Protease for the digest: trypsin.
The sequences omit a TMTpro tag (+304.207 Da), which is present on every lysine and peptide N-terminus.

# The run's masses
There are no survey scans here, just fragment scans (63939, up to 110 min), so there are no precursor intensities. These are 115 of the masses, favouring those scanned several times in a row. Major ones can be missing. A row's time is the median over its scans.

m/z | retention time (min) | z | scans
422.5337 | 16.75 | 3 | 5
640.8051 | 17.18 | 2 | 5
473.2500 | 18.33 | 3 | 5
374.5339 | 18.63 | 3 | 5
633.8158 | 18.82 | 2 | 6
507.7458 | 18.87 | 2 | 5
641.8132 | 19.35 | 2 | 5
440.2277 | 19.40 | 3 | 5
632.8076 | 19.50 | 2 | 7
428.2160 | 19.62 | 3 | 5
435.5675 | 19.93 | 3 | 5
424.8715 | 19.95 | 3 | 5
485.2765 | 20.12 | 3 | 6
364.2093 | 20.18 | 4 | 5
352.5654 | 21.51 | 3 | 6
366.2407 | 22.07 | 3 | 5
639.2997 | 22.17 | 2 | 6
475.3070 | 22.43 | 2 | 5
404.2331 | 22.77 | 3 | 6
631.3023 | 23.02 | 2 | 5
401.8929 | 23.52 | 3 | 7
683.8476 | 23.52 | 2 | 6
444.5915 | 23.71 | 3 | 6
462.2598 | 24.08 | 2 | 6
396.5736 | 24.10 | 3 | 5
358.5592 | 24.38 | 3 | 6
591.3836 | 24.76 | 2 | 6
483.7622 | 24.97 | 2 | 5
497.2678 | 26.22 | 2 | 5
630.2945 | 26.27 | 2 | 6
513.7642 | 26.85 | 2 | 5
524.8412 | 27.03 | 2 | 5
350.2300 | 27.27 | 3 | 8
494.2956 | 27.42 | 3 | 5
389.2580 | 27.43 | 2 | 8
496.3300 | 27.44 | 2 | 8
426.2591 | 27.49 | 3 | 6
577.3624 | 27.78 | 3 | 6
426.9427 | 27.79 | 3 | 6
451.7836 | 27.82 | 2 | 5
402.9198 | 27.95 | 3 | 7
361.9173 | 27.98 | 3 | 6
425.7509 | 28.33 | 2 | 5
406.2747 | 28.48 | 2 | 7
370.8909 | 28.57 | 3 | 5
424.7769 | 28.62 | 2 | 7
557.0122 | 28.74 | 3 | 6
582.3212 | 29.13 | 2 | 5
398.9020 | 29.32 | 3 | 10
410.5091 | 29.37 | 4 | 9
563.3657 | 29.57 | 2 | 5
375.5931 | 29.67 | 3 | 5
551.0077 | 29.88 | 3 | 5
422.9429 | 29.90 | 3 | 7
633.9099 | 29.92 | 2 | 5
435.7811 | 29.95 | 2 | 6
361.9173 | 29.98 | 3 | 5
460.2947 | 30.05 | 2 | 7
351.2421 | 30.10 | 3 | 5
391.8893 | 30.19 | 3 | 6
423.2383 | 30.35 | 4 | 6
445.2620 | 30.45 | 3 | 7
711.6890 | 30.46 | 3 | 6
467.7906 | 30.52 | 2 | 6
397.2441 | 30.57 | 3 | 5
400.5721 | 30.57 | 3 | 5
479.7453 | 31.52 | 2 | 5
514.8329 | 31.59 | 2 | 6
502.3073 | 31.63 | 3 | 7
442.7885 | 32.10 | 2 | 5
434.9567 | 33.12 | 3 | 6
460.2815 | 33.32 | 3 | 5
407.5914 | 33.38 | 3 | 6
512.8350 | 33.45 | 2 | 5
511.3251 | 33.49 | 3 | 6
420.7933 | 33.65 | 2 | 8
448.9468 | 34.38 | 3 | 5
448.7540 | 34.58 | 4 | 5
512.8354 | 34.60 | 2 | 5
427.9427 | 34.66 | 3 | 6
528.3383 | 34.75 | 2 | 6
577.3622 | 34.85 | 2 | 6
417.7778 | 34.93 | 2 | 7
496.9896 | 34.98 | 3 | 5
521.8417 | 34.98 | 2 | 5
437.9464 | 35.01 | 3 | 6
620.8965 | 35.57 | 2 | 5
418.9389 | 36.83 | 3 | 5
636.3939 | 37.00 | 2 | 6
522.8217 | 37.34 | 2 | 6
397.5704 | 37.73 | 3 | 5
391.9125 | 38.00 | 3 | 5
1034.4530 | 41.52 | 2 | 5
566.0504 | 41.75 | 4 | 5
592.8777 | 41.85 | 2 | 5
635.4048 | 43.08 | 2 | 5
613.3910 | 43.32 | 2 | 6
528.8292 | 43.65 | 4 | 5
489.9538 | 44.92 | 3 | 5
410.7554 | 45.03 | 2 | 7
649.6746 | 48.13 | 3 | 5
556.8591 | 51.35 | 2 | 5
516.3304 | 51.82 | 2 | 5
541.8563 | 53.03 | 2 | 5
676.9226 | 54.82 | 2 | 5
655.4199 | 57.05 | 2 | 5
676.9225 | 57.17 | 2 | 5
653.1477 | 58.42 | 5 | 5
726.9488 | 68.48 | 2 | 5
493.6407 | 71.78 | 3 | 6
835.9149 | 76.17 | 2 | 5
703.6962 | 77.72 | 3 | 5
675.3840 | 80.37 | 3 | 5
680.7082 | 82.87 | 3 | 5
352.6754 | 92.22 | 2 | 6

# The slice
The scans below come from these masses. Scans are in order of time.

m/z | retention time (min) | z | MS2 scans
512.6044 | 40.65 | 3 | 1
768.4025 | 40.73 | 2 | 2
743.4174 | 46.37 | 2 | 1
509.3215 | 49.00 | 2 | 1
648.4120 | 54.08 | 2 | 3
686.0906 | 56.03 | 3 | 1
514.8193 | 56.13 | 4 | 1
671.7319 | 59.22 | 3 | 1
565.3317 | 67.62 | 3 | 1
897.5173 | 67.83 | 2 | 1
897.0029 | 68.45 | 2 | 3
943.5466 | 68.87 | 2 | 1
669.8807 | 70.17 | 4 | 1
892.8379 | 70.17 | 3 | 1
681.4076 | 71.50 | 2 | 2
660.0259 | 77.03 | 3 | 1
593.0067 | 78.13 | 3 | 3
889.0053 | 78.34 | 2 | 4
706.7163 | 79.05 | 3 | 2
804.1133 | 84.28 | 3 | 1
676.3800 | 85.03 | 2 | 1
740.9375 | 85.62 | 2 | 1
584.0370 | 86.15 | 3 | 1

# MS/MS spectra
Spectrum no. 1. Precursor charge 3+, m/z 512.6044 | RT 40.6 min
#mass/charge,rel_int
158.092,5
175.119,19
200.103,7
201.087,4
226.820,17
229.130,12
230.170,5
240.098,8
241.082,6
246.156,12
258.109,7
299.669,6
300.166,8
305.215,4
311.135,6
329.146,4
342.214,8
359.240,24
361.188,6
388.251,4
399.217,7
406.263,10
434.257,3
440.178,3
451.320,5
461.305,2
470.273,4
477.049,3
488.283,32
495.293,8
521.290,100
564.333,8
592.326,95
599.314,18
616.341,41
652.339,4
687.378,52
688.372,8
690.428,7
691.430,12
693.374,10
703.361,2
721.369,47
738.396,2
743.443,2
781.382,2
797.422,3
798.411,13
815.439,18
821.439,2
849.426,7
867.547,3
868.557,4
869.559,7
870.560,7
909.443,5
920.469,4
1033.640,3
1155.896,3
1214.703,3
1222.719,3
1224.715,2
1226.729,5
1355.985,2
Proposed sequence: TDAEQAQELAR (confidence 99%)
Interpreted peaks:
m/z 175.12: y1
m/z 246.16: y2
m/z 359.24: y3
m/z 488.28: y4
m/z 616.34: y5
m/z 687.38: y6
m/z 815.44: y7
m/z 406.26: b1
m/z 521.29: b2
m/z 592.33: b3
m/z 721.37: b4
m/z 849.43: b5
m/z 920.47: b6
m/z 158.09: y1-17
m/z 229.13: y2-17
m/z 342.21: y3-17
m/z 470.27: y4-18
m/z 599.31: y5-17
m/z 299.67: y5-18^2+
m/z 797.42: y7-18
m/z 798.41: y7-17
m/z 399.22: y7-18^2+
m/z 703.36: b4-18
m/z 564.33: a3
m/z 693.37: a4
m/z 200.10: int(QA)
m/z 201.09: int(AE)
m/z 240.10: int(EQ-18)
m/z 258.11: int(EQ)
m/z 311.14: int(AEQ-18)
m/z 329.15: int(AEQ)
m/z 305.22: intact tag

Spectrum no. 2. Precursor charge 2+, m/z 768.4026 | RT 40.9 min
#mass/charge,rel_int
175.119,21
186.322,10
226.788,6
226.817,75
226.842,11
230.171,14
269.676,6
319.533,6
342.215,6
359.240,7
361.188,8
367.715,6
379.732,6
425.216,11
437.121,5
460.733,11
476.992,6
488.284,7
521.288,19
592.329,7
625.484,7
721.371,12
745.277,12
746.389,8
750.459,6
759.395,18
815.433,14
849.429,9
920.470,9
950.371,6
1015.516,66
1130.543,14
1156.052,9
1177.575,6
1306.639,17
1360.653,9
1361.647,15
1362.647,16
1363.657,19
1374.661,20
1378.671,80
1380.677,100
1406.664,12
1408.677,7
Same neutral mass as scan 1, in a different charge state and at about the same time. The peaks in common include that scan's b3, b4, b5, b6, y1, y3, y4 and y7.
Proposed sequence: TDAEQAQELAR (confidence 99%)
Interpreted peaks:
m/z 175.12: y1
m/z 359.24: y3
m/z 488.28: y4
m/z 815.43: y7
m/z 1015.52: y9
m/z 1130.54: y10
m/z 521.29: b2
m/z 592.33: b3
m/z 721.37: b4
m/z 849.43: b5
m/z 920.47: b6
m/z 1177.58: b8
m/z 342.22: y3-17
m/z 759.40: precursor-18^2+

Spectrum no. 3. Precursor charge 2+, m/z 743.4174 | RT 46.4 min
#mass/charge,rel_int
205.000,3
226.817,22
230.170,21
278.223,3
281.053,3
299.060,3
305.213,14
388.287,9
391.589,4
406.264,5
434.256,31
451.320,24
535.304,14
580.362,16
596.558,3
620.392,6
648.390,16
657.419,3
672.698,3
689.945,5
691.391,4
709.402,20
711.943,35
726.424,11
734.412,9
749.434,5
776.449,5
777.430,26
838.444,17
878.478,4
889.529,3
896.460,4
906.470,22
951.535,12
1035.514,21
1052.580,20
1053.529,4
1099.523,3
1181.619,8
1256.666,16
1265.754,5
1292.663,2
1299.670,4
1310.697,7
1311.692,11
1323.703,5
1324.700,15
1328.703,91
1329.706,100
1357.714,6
Proposed sequence: ETLEEEK (confidence 99%)
Interpreted peaks:
m/z 451.32: y1
m/z 580.36: y2
m/z 709.40: y3
m/z 838.44: y4
m/z 951.54: y5
m/z 1052.58: y6
m/z 434.26: b1
m/z 535.30: b2
m/z 648.39: b3
m/z 777.43: b4
m/z 906.47: b5
m/z 1035.51: b6
m/z 691.39: y3-18
m/z 406.26: a1
m/z 620.39: a3
m/z 749.43: a4
m/z 878.48: a5
m/z 734.41: precursor-18^2+
m/z 305.21: intact tag

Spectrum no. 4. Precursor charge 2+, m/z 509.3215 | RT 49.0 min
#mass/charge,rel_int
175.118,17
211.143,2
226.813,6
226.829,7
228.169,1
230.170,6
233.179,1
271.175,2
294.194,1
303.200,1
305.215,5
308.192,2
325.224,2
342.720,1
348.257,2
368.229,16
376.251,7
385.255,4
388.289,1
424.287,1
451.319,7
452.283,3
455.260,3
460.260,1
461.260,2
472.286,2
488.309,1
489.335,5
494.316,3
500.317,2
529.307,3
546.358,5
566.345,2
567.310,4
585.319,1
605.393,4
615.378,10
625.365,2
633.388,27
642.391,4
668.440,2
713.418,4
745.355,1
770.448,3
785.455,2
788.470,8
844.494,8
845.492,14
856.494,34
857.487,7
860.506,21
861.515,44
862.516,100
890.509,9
Proposed sequence: ALGSPIR (confidence 75%); else ALGSPLR (confidence 25%)
The I/L forms fit the peaks equally well.
Interpreted peaks for the first candidate:
m/z 175.12: y1
m/z 385.26: y3
m/z 472.29: y4
m/z 529.31: y5
m/z 642.39: y6
m/z 376.25: b1
m/z 489.34: b2
m/z 546.36: b3
m/z 633.39: b4
m/z 271.18: y2-17
m/z 368.23: y3-17
m/z 455.26: y4-17
m/z 625.37: y6-17
m/z 615.38: b4-18
m/z 348.26: a1
m/z 605.39: a4
m/z 500.32: precursor-18^2+
m/z 305.22: intact tag

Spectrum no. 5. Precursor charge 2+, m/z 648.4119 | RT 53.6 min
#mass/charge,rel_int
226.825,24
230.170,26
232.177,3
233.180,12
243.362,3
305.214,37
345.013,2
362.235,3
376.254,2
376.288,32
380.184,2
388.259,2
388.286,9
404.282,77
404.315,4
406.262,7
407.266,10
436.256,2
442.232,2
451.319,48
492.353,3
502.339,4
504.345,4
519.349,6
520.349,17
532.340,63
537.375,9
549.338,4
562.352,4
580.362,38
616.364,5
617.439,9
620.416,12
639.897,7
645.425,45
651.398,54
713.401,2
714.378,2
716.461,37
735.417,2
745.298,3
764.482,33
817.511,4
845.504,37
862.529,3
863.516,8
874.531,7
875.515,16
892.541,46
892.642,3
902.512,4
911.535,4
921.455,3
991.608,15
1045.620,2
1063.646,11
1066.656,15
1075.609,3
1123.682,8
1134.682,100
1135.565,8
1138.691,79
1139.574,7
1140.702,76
Proposed sequence: AGVIAEK (confidence 60%)
Interpreted peaks:
m/z 451.32: y1
m/z 580.36: y2
m/z 651.40: y3
m/z 764.48: y4
m/z 376.25: b1
m/z 532.34: b3
m/z 645.43: b4
m/z 716.46: b5
m/z 845.50: b6
m/z 562.35: y2-18
m/z 504.35: a3
m/z 817.51: a6
m/z 639.90: precursor-17^2+
m/z 305.21: intact tag

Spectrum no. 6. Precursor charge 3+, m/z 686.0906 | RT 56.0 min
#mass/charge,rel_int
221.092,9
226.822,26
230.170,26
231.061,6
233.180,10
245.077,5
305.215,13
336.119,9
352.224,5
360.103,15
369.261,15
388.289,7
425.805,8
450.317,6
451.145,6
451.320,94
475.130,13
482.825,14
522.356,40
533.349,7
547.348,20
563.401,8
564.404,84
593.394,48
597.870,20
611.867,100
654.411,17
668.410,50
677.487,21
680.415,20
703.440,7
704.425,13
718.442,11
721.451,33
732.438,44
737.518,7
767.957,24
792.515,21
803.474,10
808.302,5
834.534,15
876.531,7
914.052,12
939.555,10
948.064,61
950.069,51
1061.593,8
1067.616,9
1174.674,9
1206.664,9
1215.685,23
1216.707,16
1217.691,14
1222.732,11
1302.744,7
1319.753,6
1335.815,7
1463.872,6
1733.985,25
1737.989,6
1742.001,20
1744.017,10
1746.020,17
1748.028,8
Proposed sequence: KINEEIQAAK (confidence 99%)
Interpreted peaks:
m/z 451.32: y1
m/z 522.36: y2
m/z 593.39: y3
m/z 721.45: y4
m/z 834.53: y5
m/z 1206.66: y8
m/z 1319.75: y9
m/z 737.52: b1
m/z 369.26: b1^2+
m/z 425.81: b2^2+
m/z 482.83: b3^2+
m/z 547.35: b4^2+
m/z 1222.73: b5
m/z 611.87: b5^2+
m/z 1335.82: b6
m/z 668.41: b6^2+
m/z 1463.87: b7
m/z 732.44: b7^2+
m/z 767.96: b8^2+
m/z 803.47: b9^2+
m/z 703.44: y4-18
m/z 704.43: y4-17
m/z 680.42: precursor-17^3+
m/z 305.22: intact tag

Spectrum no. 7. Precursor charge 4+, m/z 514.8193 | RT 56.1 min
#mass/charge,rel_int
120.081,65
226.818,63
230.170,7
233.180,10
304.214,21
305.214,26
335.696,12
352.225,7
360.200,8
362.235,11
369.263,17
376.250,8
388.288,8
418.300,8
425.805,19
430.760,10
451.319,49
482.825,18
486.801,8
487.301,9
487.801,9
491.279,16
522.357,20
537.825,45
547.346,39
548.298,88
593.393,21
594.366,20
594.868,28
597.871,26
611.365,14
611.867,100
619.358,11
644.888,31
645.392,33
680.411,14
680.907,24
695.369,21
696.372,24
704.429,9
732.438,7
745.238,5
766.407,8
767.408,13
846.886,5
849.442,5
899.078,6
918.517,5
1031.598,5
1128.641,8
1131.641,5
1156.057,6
The same neutral mass as scan 6, in a different charge state and at about the same time. The peaks in common include scan 6's b2^2+, b3^2+, b4^2+, b5^2+, b7^2+, y1, y2 and y3.
Proposed sequence: KINEEIQAAK (confidence 99%)
Interpreted peaks:
m/z 451.32: y1
m/z 522.36: y2
m/z 593.39: y3
m/z 369.26: b1^2+
m/z 425.81: b2^2+
m/z 482.83: b3^2+
m/z 547.35: b4^2+
m/z 611.87: b5^2+
m/z 732.44: b7^2+
m/z 704.43: y4-17
m/z 305.21: intact tag

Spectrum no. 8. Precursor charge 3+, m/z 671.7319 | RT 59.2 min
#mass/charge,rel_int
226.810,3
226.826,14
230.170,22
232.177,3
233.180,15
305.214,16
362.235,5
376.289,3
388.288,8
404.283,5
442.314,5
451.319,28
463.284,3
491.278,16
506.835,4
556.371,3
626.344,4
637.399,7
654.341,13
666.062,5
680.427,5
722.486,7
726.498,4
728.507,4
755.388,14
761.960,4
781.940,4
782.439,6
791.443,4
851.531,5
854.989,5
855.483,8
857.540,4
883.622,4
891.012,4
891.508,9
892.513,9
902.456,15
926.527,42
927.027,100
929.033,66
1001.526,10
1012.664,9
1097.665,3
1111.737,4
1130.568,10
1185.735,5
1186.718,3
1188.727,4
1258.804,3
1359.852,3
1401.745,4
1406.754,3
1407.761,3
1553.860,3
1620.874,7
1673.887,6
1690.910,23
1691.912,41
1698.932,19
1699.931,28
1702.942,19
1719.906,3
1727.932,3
Proposed sequence: GEYTFVEKK (confidence 99%)
Interpreted peaks:
m/z 451.32: y1
m/z 883.62: y2
m/z 442.31: y2^2+
m/z 1012.66: y3
m/z 506.84: y3^2+
m/z 1111.74: y4
m/z 556.37: y4^2+
m/z 1258.80: y5
m/z 1359.85: y6
m/z 680.43: y6^2+
m/z 761.96: y7^2+
m/z 362.24: b1
m/z 491.28: b2
m/z 654.34: b3
m/z 755.39: b4
m/z 902.46: b5
m/z 1001.53: b6
m/z 1130.57: b7
m/z 781.94: b8^2+
m/z 463.28: a2
m/z 626.34: a3
m/z 666.06: precursor-17^3+
m/z 305.21: intact tag
m/z 782.44: b8^2+ isotope

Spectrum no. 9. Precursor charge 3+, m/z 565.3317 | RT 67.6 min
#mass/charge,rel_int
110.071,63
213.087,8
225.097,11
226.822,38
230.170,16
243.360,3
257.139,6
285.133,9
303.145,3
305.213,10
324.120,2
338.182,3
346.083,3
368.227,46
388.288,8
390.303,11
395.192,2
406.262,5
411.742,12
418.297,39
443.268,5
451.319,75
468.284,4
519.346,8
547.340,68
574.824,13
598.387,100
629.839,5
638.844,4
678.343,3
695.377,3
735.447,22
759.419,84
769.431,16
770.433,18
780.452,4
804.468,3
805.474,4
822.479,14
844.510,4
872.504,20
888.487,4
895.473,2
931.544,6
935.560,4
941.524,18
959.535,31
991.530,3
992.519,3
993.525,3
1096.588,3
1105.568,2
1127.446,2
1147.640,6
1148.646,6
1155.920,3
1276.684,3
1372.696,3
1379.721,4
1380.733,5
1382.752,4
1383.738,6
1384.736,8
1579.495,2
Proposed sequence: IEPDLSHFK (confidence 99%)
Interpreted peaks:
m/z 451.32: y1
m/z 598.39: y2
m/z 735.45: y3
m/z 368.23: y3^2+
m/z 822.48: y4
m/z 411.74: y4^2+
m/z 935.56: y5
m/z 468.28: y5^2+
m/z 1147.64: y7
m/z 1276.68: y8
m/z 638.84: y8^2+
m/z 418.30: b1
m/z 547.34: b2
m/z 759.42: b4
m/z 872.50: b5
m/z 959.54: b6
m/z 1096.59: b7
m/z 804.47: y4-18
m/z 629.84: y8-18^2+
m/z 941.52: b6-18
m/z 390.30: a1
m/z 519.35: a2
m/z 844.51: a5
m/z 931.54: a6
m/z 213.09: int(PD)
m/z 225.10: int(SH)
m/z 257.14: int(HF-28)
m/z 285.13: int(HF)
m/z 338.18: int(LSH)
m/z 110.07: imm(H)
m/z 305.21: intact tag
m/z 1148.65: y7 isotope

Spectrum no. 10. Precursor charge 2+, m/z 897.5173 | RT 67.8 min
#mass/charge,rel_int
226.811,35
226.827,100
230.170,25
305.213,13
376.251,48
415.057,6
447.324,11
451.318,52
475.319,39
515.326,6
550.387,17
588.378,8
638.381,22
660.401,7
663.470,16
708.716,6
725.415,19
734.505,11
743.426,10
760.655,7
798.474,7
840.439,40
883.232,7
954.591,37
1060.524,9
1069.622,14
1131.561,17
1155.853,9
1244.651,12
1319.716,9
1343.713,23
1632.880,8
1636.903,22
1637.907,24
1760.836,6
Proposed sequence: AVYSN[Deamidated]GYALVK (confidence 99%)
Interpreted peaks:
m/z 451.32: y1
m/z 550.39: y2
m/z 663.47: y3
m/z 734.51: y4
m/z 954.59: y6
m/z 1069.62: y7
m/z 1319.72: y9
m/z 376.25: b1
m/z 475.32: b2
m/z 638.38: b3
m/z 725.42: b4
m/z 840.44: b5
m/z 1060.52: b7
m/z 1131.56: b8
m/z 1244.65: b9
m/z 1343.71: b10
m/z 447.32: a2
m/z 305.21: intact tag

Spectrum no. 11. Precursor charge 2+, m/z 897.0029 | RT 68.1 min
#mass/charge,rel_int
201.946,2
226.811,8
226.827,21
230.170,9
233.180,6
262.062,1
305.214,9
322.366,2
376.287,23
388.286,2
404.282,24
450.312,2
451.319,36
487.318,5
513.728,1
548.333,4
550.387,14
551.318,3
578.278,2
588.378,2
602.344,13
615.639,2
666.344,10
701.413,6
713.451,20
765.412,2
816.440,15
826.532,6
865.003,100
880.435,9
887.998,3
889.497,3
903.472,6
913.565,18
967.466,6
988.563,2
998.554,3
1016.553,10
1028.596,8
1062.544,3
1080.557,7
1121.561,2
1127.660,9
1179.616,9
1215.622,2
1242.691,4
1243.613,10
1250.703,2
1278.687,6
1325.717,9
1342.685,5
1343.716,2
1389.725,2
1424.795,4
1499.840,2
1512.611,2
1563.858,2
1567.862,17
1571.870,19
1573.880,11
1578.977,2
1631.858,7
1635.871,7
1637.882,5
Proposed sequence: VM[Oxidation]DVDSLYVK (confidence 99%)
Interpreted peaks:
m/z 451.32: y1
m/z 550.39: y2
m/z 713.45: y3
m/z 826.53: y4
m/z 913.57: y5
m/z 1028.60: y6
m/z 1127.66: y7
m/z 1242.69: y8
m/z 1389.73: y9
m/z 404.28: b1
m/z 551.32: b2
m/z 666.34: b3
m/z 765.41: b4
m/z 880.44: b5
m/z 967.47: b6
m/z 1080.56: b7
m/z 1243.61: b8
m/z 1342.69: b9
m/z 1325.72: y9-64
m/z 487.32: b2-64
m/z 602.34: b3-64
m/z 701.41: b4-64
m/z 816.44: b5-64
m/z 903.47: b6-64
m/z 1016.55: b7-64
m/z 1062.54: b7-18
m/z 1179.62: b8-64
m/z 1278.69: b9-64
m/z 376.29: a1
m/z 1215.62: a8
m/z 865.00: precursor-64^2+
m/z 888.00: precursor-18^2+
m/z 305.21: intact tag

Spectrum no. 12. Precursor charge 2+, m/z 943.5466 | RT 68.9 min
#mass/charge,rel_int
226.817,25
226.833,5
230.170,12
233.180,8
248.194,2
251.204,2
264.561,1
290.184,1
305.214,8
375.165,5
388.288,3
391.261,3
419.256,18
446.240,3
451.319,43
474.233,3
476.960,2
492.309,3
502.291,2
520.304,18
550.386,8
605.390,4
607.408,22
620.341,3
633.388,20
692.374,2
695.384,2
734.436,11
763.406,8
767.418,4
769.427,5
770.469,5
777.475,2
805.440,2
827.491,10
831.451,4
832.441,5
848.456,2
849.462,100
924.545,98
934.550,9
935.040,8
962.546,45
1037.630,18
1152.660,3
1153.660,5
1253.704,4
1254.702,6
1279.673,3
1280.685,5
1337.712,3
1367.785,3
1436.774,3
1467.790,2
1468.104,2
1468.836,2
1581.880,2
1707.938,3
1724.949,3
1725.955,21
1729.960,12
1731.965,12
Proposed sequence: NTLTDIPGYGVK (confidence 99%)
Interpreted peaks:
m/z 451.32: y1
m/z 550.39: y2
m/z 607.41: y3
m/z 770.47: y4
m/z 827.49: y5
m/z 924.55: y6
m/z 1037.63: y7
m/z 1152.66: y8
m/z 1253.70: y9
m/z 419.26: b1
m/z 520.30: b2
m/z 633.39: b3
m/z 734.44: b4
m/z 849.46: b5
m/z 962.55: b6
m/z 1279.67: b9
m/z 502.29: b2-18
m/z 831.45: b5-18
m/z 832.44: b5-17
m/z 391.26: a1
m/z 492.31: a2
m/z 605.39: a3
m/z 934.55: a6
m/z 935.04: precursor-17^2+
m/z 375.17: int(PGYG)
m/z 474.23: int(PGYGV)
m/z 305.21: intact tag
m/z 1254.70: y9 isotope

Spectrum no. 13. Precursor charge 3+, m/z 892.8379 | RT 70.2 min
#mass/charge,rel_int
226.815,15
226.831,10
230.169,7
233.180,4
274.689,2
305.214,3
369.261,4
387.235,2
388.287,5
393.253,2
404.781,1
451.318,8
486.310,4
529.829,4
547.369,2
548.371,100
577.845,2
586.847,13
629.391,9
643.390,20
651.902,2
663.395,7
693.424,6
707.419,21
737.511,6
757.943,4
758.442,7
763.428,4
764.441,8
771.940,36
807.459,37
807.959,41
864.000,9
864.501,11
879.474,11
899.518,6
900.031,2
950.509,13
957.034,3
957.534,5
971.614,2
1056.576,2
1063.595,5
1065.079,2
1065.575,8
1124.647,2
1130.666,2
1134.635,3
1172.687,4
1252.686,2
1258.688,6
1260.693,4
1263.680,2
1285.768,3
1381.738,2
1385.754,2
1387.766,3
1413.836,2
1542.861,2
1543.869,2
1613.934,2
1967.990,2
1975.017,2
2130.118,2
Proposed sequence: KAYSNLQEALADTDPK (confidence 99%)
Interpreted peaks:
m/z 451.32: y1
m/z 548.37: y2
m/z 274.69: y2^2+
m/z 663.40: y3
m/z 764.44: y4
m/z 879.47: y5
m/z 950.51: y6
m/z 1063.60: y7
m/z 1134.64: y8
m/z 1263.68: y9
m/z 737.51: b1
m/z 369.26: b1^2+
m/z 404.78: b2^2+
m/z 971.61: b3
m/z 486.31: b3^2+
m/z 529.83: b4^2+
m/z 1172.69: b5
m/z 586.85: b5^2+
m/z 1285.77: b6
m/z 643.39: b6^2+
m/z 1413.84: b7
m/z 707.42: b7^2+
m/z 1542.86: b8
m/z 771.94: b8^2+
m/z 807.46: b9^2+
m/z 864.00: b10^2+
m/z 899.52: b11^2+
m/z 957.03: b12^2+
m/z 1065.08: b14^2+
m/z 577.85: b5-18^2+
m/z 763.43: b8-17^2+
m/z 305.21: intact tag
m/z 807.96: b9^2+ isotope
m/z 864.50: b10^2+ isotope
m/z 957.53: b12^2+ isotope
m/z 1543.87: b8 isotope

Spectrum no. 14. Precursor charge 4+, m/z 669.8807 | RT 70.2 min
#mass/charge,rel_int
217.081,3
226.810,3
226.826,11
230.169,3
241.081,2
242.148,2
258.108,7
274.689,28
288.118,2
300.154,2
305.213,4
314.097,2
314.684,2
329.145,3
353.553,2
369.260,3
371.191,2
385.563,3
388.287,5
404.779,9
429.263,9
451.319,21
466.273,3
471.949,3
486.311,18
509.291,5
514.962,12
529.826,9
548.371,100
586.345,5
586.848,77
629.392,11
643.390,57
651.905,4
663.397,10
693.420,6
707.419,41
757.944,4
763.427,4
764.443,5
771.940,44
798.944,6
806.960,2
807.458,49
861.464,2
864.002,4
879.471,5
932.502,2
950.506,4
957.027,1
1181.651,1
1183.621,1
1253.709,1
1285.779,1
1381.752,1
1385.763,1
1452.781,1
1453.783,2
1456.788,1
The same neutral mass as scan 13, at another charge and at about the same time. Shared peaks include scan 13's b12^2+, y1, y2, y2^2+, y3, y4, y5 and y6.
Proposed sequence: KAYSNLQEALADTDPK (confidence 99%)
Interpreted peaks:
m/z 451.32: y1
m/z 548.37: y2
m/z 274.69: y2^2+
m/z 663.40: y3
m/z 764.44: y4
m/z 879.47: y5
m/z 950.51: y6
m/z 369.26: b1^2+
m/z 404.78: b2^2+
m/z 486.31: b3^2+
m/z 529.83: b4^2+
m/z 586.85: b5^2+
m/z 1285.78: b6
m/z 643.39: b6^2+
m/z 707.42: b7^2+
m/z 771.94: b8^2+
m/z 807.46: b9^2+
m/z 864.00: b10^2+
m/z 957.03: b12^2+
m/z 861.46: y5-18
m/z 932.50: y6-18
m/z 763.43: b8-17^2+
m/z 798.94: b9-17^2+
m/z 217.08: int(DT)
m/z 242.15: int(LQ)
m/z 258.11: int(QE)
m/z 288.12: int(ADT)
m/z 300.15: int(LAD)
m/z 329.15: int(QEA)
m/z 371.19: int(LQE)
m/z 305.21: intact tag

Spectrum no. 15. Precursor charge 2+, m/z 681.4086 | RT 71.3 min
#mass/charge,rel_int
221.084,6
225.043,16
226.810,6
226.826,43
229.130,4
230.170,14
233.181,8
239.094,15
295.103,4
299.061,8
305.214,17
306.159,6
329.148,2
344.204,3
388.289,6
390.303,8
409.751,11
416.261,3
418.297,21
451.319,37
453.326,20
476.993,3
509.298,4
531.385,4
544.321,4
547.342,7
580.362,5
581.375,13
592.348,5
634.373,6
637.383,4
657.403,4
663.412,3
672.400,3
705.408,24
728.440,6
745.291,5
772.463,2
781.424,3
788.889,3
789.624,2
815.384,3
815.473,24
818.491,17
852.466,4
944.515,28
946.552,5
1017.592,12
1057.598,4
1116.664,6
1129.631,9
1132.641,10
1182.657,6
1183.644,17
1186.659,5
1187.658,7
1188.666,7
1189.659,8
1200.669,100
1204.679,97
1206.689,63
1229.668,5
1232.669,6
Proposed sequence: IQ[Deamidated]SAIQAVAR (confidence 99%)
Interpreted peaks:
m/z 416.26: y4
m/z 544.32: y5
m/z 657.40: y6
m/z 728.44: y7
m/z 815.47: y8
m/z 944.52: y9
m/z 418.30: b1
m/z 547.34: b2
m/z 634.37: b3
m/z 705.41: b4
m/z 818.49: b5
m/z 946.55: b6
m/z 1017.59: b7
m/z 1116.66: b8
m/z 229.13: y2-17
m/z 390.30: a1
m/z 672.40: precursor-18^2+
m/z 305.21: intact tag

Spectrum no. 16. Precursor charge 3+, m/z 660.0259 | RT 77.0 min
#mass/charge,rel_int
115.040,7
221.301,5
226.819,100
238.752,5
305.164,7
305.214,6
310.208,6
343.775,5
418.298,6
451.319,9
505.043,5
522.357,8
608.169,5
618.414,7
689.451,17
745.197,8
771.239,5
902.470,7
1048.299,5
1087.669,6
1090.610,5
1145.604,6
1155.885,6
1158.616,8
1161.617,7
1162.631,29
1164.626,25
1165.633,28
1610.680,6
Proposed sequence: unassigned

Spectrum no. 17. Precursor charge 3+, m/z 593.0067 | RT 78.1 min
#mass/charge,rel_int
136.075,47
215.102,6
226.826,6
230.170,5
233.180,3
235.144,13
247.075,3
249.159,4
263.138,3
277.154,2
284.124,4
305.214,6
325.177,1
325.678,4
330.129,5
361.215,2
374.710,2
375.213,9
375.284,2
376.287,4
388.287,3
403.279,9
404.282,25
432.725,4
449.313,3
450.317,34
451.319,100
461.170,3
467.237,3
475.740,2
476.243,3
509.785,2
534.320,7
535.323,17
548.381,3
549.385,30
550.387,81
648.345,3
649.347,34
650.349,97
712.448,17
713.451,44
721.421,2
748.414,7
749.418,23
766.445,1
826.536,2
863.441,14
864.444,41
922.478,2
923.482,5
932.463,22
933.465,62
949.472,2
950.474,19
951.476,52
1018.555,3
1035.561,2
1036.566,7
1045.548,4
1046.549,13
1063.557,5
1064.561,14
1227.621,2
Compared with scan 11, the neutral mass is about 15.99 Da lighter. Shared peaks include that scan's b1, y1, y2, y3 and y4. Moved by the same mass: scan 11's b2 to 535.32, b3 to 650.35, b4 to 749.42, b5 to 864.44, b6 to 951.48.
Proposed sequence: VMDVDSLYVK (confidence 99%)
Interpreted peaks:
m/z 451.32: y1
m/z 550.39: y2
m/z 713.45: y3
m/z 826.54: y4
m/z 404.28: b1
m/z 535.32: b2
m/z 650.35: b3
m/z 749.42: b4
m/z 864.44: b5
m/z 951.48: b6
m/z 1064.56: b7
m/z 1227.62: b8
m/z 933.47: b6-18
m/z 1046.55: b7-18
m/z 376.29: a1
m/z 721.42: a4
m/z 923.48: a6
m/z 1036.57: a7
m/z 215.10: int(DV)
m/z 235.14: int(YV-28)
m/z 247.08: int(MD)
m/z 249.16: int(LY-28)
m/z 263.14: int(YV)
m/z 277.15: int(LY)
m/z 330.13: int(DVD)
m/z 461.17: int(MDVD)
m/z 136.08: imm(Y)
m/z 305.21: intact tag

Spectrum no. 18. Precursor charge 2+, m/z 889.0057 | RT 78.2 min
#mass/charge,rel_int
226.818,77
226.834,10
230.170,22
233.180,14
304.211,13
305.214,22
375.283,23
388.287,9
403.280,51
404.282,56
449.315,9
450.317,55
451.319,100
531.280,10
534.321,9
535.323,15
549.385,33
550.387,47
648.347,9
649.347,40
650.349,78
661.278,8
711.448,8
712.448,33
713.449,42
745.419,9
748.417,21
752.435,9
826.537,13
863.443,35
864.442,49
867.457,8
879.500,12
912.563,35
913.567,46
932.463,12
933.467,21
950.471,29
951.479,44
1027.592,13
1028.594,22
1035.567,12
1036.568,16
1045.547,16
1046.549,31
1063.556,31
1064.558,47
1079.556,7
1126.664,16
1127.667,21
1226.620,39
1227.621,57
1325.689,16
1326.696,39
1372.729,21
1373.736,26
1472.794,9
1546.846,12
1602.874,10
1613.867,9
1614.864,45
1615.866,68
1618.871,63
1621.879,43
Same neutral mass as scan 17, at another charge and at about the same time. Shared peaks include that scan's b5, b6, b7, b8, y1, y2, y3 and y4.
Proposed sequence: VMDVDSLYVK (confidence 99%)
Interpreted peaks:
m/z 451.32: y1
m/z 550.39: y2
m/z 713.45: y3
m/z 826.54: y4
m/z 913.57: y5
m/z 1028.59: y6
m/z 1127.67: y7
m/z 1373.74: y9
m/z 404.28: b1
m/z 535.32: b2
m/z 650.35: b3
m/z 864.44: b5
m/z 951.48: b6
m/z 1064.56: b7
m/z 1227.62: b8
m/z 1326.70: b9
m/z 933.47: b6-18
m/z 1046.55: b7-18
m/z 1036.57: a7
m/z 305.21: intact tag

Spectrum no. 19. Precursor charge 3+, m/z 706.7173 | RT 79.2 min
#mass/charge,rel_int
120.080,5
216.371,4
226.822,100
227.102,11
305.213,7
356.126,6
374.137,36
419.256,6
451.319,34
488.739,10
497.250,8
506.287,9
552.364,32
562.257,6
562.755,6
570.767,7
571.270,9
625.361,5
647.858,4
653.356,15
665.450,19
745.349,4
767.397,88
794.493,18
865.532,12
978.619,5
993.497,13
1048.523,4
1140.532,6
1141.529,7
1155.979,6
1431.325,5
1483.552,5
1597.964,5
Proposed sequence: NSFNPEM[Oxidation]IAELTK (confidence 99%)
Interpreted peaks:
m/z 451.32: y1
m/z 552.36: y2
m/z 665.45: y3
m/z 794.49: y4
m/z 865.53: y5
m/z 978.62: y6
m/z 419.26: b1
m/z 506.29: b2
m/z 653.36: b3
m/z 767.40: b4
m/z 993.50: b6
m/z 1140.53: b7
m/z 625.36: a3
m/z 227.10: int(PE)
m/z 356.13: int(PEM[Oxidation]-18)
m/z 374.14: int(PEM[Oxidation])
m/z 120.08: imm(F)
m/z 305.21: intact tag
m/z 1141.53: b7 isotope

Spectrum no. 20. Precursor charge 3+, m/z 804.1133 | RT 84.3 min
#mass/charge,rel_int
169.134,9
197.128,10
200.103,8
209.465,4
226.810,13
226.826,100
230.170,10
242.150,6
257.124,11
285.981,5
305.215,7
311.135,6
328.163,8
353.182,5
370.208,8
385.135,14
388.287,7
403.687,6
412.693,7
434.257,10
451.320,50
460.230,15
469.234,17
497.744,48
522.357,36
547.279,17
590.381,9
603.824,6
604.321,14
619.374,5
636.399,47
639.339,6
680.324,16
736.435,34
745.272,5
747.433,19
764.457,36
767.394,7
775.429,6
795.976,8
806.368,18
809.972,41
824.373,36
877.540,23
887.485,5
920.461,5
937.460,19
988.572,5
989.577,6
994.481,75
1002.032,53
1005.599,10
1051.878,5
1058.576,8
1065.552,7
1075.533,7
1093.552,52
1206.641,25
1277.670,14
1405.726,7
Proposed sequence: EMN[Deamidated]GSLGVLAQQLQNAK (confidence 98%)
Interpreted peaks:
m/z 451.32: y1
m/z 522.36: y2
m/z 636.40: y3
m/z 764.46: y4
m/z 877.54: y5
m/z 1005.60: y6
m/z 434.26: b1
m/z 680.32: b3
m/z 824.37: b5
m/z 937.46: b6
m/z 994.48: b7
m/z 1093.55: b8
m/z 1206.64: b9
m/z 1277.67: b10
m/z 1405.73: b11
m/z 619.37: y3-17
m/z 747.43: y4-17
m/z 988.57: y6-17
m/z 806.37: b5-18
m/z 1075.53: b8-18
m/z 1065.55: a8
m/z 200.10: int(AQ)
m/z 242.15: int(QL)
m/z 257.12: int(QQ)
m/z 328.16: int(AQQ)
m/z 370.21: int(QQL)
m/z 305.22: intact tag
m/z 989.58: y6-17 isotope

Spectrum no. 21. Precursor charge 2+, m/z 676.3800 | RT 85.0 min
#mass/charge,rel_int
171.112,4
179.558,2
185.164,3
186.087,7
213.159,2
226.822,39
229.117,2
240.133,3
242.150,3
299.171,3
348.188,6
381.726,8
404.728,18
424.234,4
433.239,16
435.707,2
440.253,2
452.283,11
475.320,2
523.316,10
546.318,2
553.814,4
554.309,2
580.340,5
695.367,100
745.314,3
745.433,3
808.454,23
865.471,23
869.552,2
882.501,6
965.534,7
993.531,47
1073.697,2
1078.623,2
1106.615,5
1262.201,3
Proposed sequence: FAGDLGQLVAG (confidence 99%)
Interpreted peaks:
m/z 452.28: b1
m/z 523.32: b2
m/z 580.34: b3
m/z 695.37: b4
m/z 808.45: b5
m/z 865.47: b6
m/z 993.53: b7
m/z 1106.62: b8
m/z 965.53: a7
m/z 1078.62: a8
m/z 171.11: int(LG)
m/z 185.16: int(LV-28)
m/z 186.09: int(GQ)
m/z 213.16: int(LV)
m/z 229.12: int(DL)
m/z 242.15: int(QL)
m/z 299.17: int(LGQ)

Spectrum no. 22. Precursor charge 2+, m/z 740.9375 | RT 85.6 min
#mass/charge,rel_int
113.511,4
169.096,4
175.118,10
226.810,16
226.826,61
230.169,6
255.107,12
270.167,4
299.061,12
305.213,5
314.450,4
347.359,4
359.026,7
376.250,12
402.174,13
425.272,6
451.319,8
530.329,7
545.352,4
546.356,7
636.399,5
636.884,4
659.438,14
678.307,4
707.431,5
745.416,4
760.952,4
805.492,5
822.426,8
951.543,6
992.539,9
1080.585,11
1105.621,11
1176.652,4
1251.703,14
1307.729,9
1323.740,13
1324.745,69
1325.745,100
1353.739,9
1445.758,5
Proposed sequence: AIGIYEELLR (confidence 99%)
Interpreted peaks:
m/z 175.12: y1
m/z 530.33: y4
m/z 822.43: y6
m/z 992.54: y8
m/z 1105.62: y9
m/z 376.25: b1
m/z 546.36: b3
m/z 659.44: b4
m/z 951.54: b6
m/z 1080.59: b7
m/z 305.21: intact tag

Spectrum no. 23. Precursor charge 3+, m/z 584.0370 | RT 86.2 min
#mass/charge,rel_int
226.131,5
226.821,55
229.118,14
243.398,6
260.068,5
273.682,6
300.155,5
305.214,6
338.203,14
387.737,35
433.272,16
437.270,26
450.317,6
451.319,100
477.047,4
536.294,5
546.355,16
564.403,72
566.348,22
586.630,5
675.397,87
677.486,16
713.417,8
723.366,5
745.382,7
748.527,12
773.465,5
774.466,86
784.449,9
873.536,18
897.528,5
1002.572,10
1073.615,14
Proposed sequence: QIEVVEALIK (confidence 99%)
Interpreted peaks:
m/z 451.32: y1
m/z 564.40: y2
m/z 677.49: y3
m/z 748.53: y4
m/z 433.27: b1
m/z 546.36: b2
m/z 675.40: b3
m/z 774.47: b4
m/z 873.54: b5
m/z 1002.57: b6
m/z 1073.62: b7
m/z 229.12: int(EV)
m/z 300.16: int(VEA)
m/z 305.21: intact tag

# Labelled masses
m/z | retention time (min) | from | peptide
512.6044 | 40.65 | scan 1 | TDAEQAQELAR
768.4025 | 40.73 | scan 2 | TDAEQAQELAR
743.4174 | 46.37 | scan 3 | ETLEEEK
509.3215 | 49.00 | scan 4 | ALGSPIR (I or L uncertain)
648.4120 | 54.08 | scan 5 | AGVIAEK (uncertain)
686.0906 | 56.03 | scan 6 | KINEEIQAAK
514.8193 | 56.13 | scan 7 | KINEEIQAAK
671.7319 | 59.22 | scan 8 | GEYTFVEKK
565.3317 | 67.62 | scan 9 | IEPDLSHFK
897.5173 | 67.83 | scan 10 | AVYSN[Deamidated]GYALVK
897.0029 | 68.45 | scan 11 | VM[Oxidation]DVDSLYVK
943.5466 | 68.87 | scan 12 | NTLTDIPGYGVK
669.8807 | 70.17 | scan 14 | KAYSNLQEALADTDPK
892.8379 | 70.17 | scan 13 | KAYSNLQEALADTDPK
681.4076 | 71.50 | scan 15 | IQ[Deamidated]SAIQAVAR
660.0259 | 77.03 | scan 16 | no label
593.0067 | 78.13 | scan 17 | VMDVDSLYVK
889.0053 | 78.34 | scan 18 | VMDVDSLYVK
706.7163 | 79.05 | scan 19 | NSFNPEM[Oxidation]IAELTK
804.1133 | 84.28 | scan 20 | EMN[Deamidated]GSLGVLAQQLQNAK
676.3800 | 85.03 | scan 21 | FAGDLGQLVAG
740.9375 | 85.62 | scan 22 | AIGIYEELLR
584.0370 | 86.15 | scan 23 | QIEVVEALIK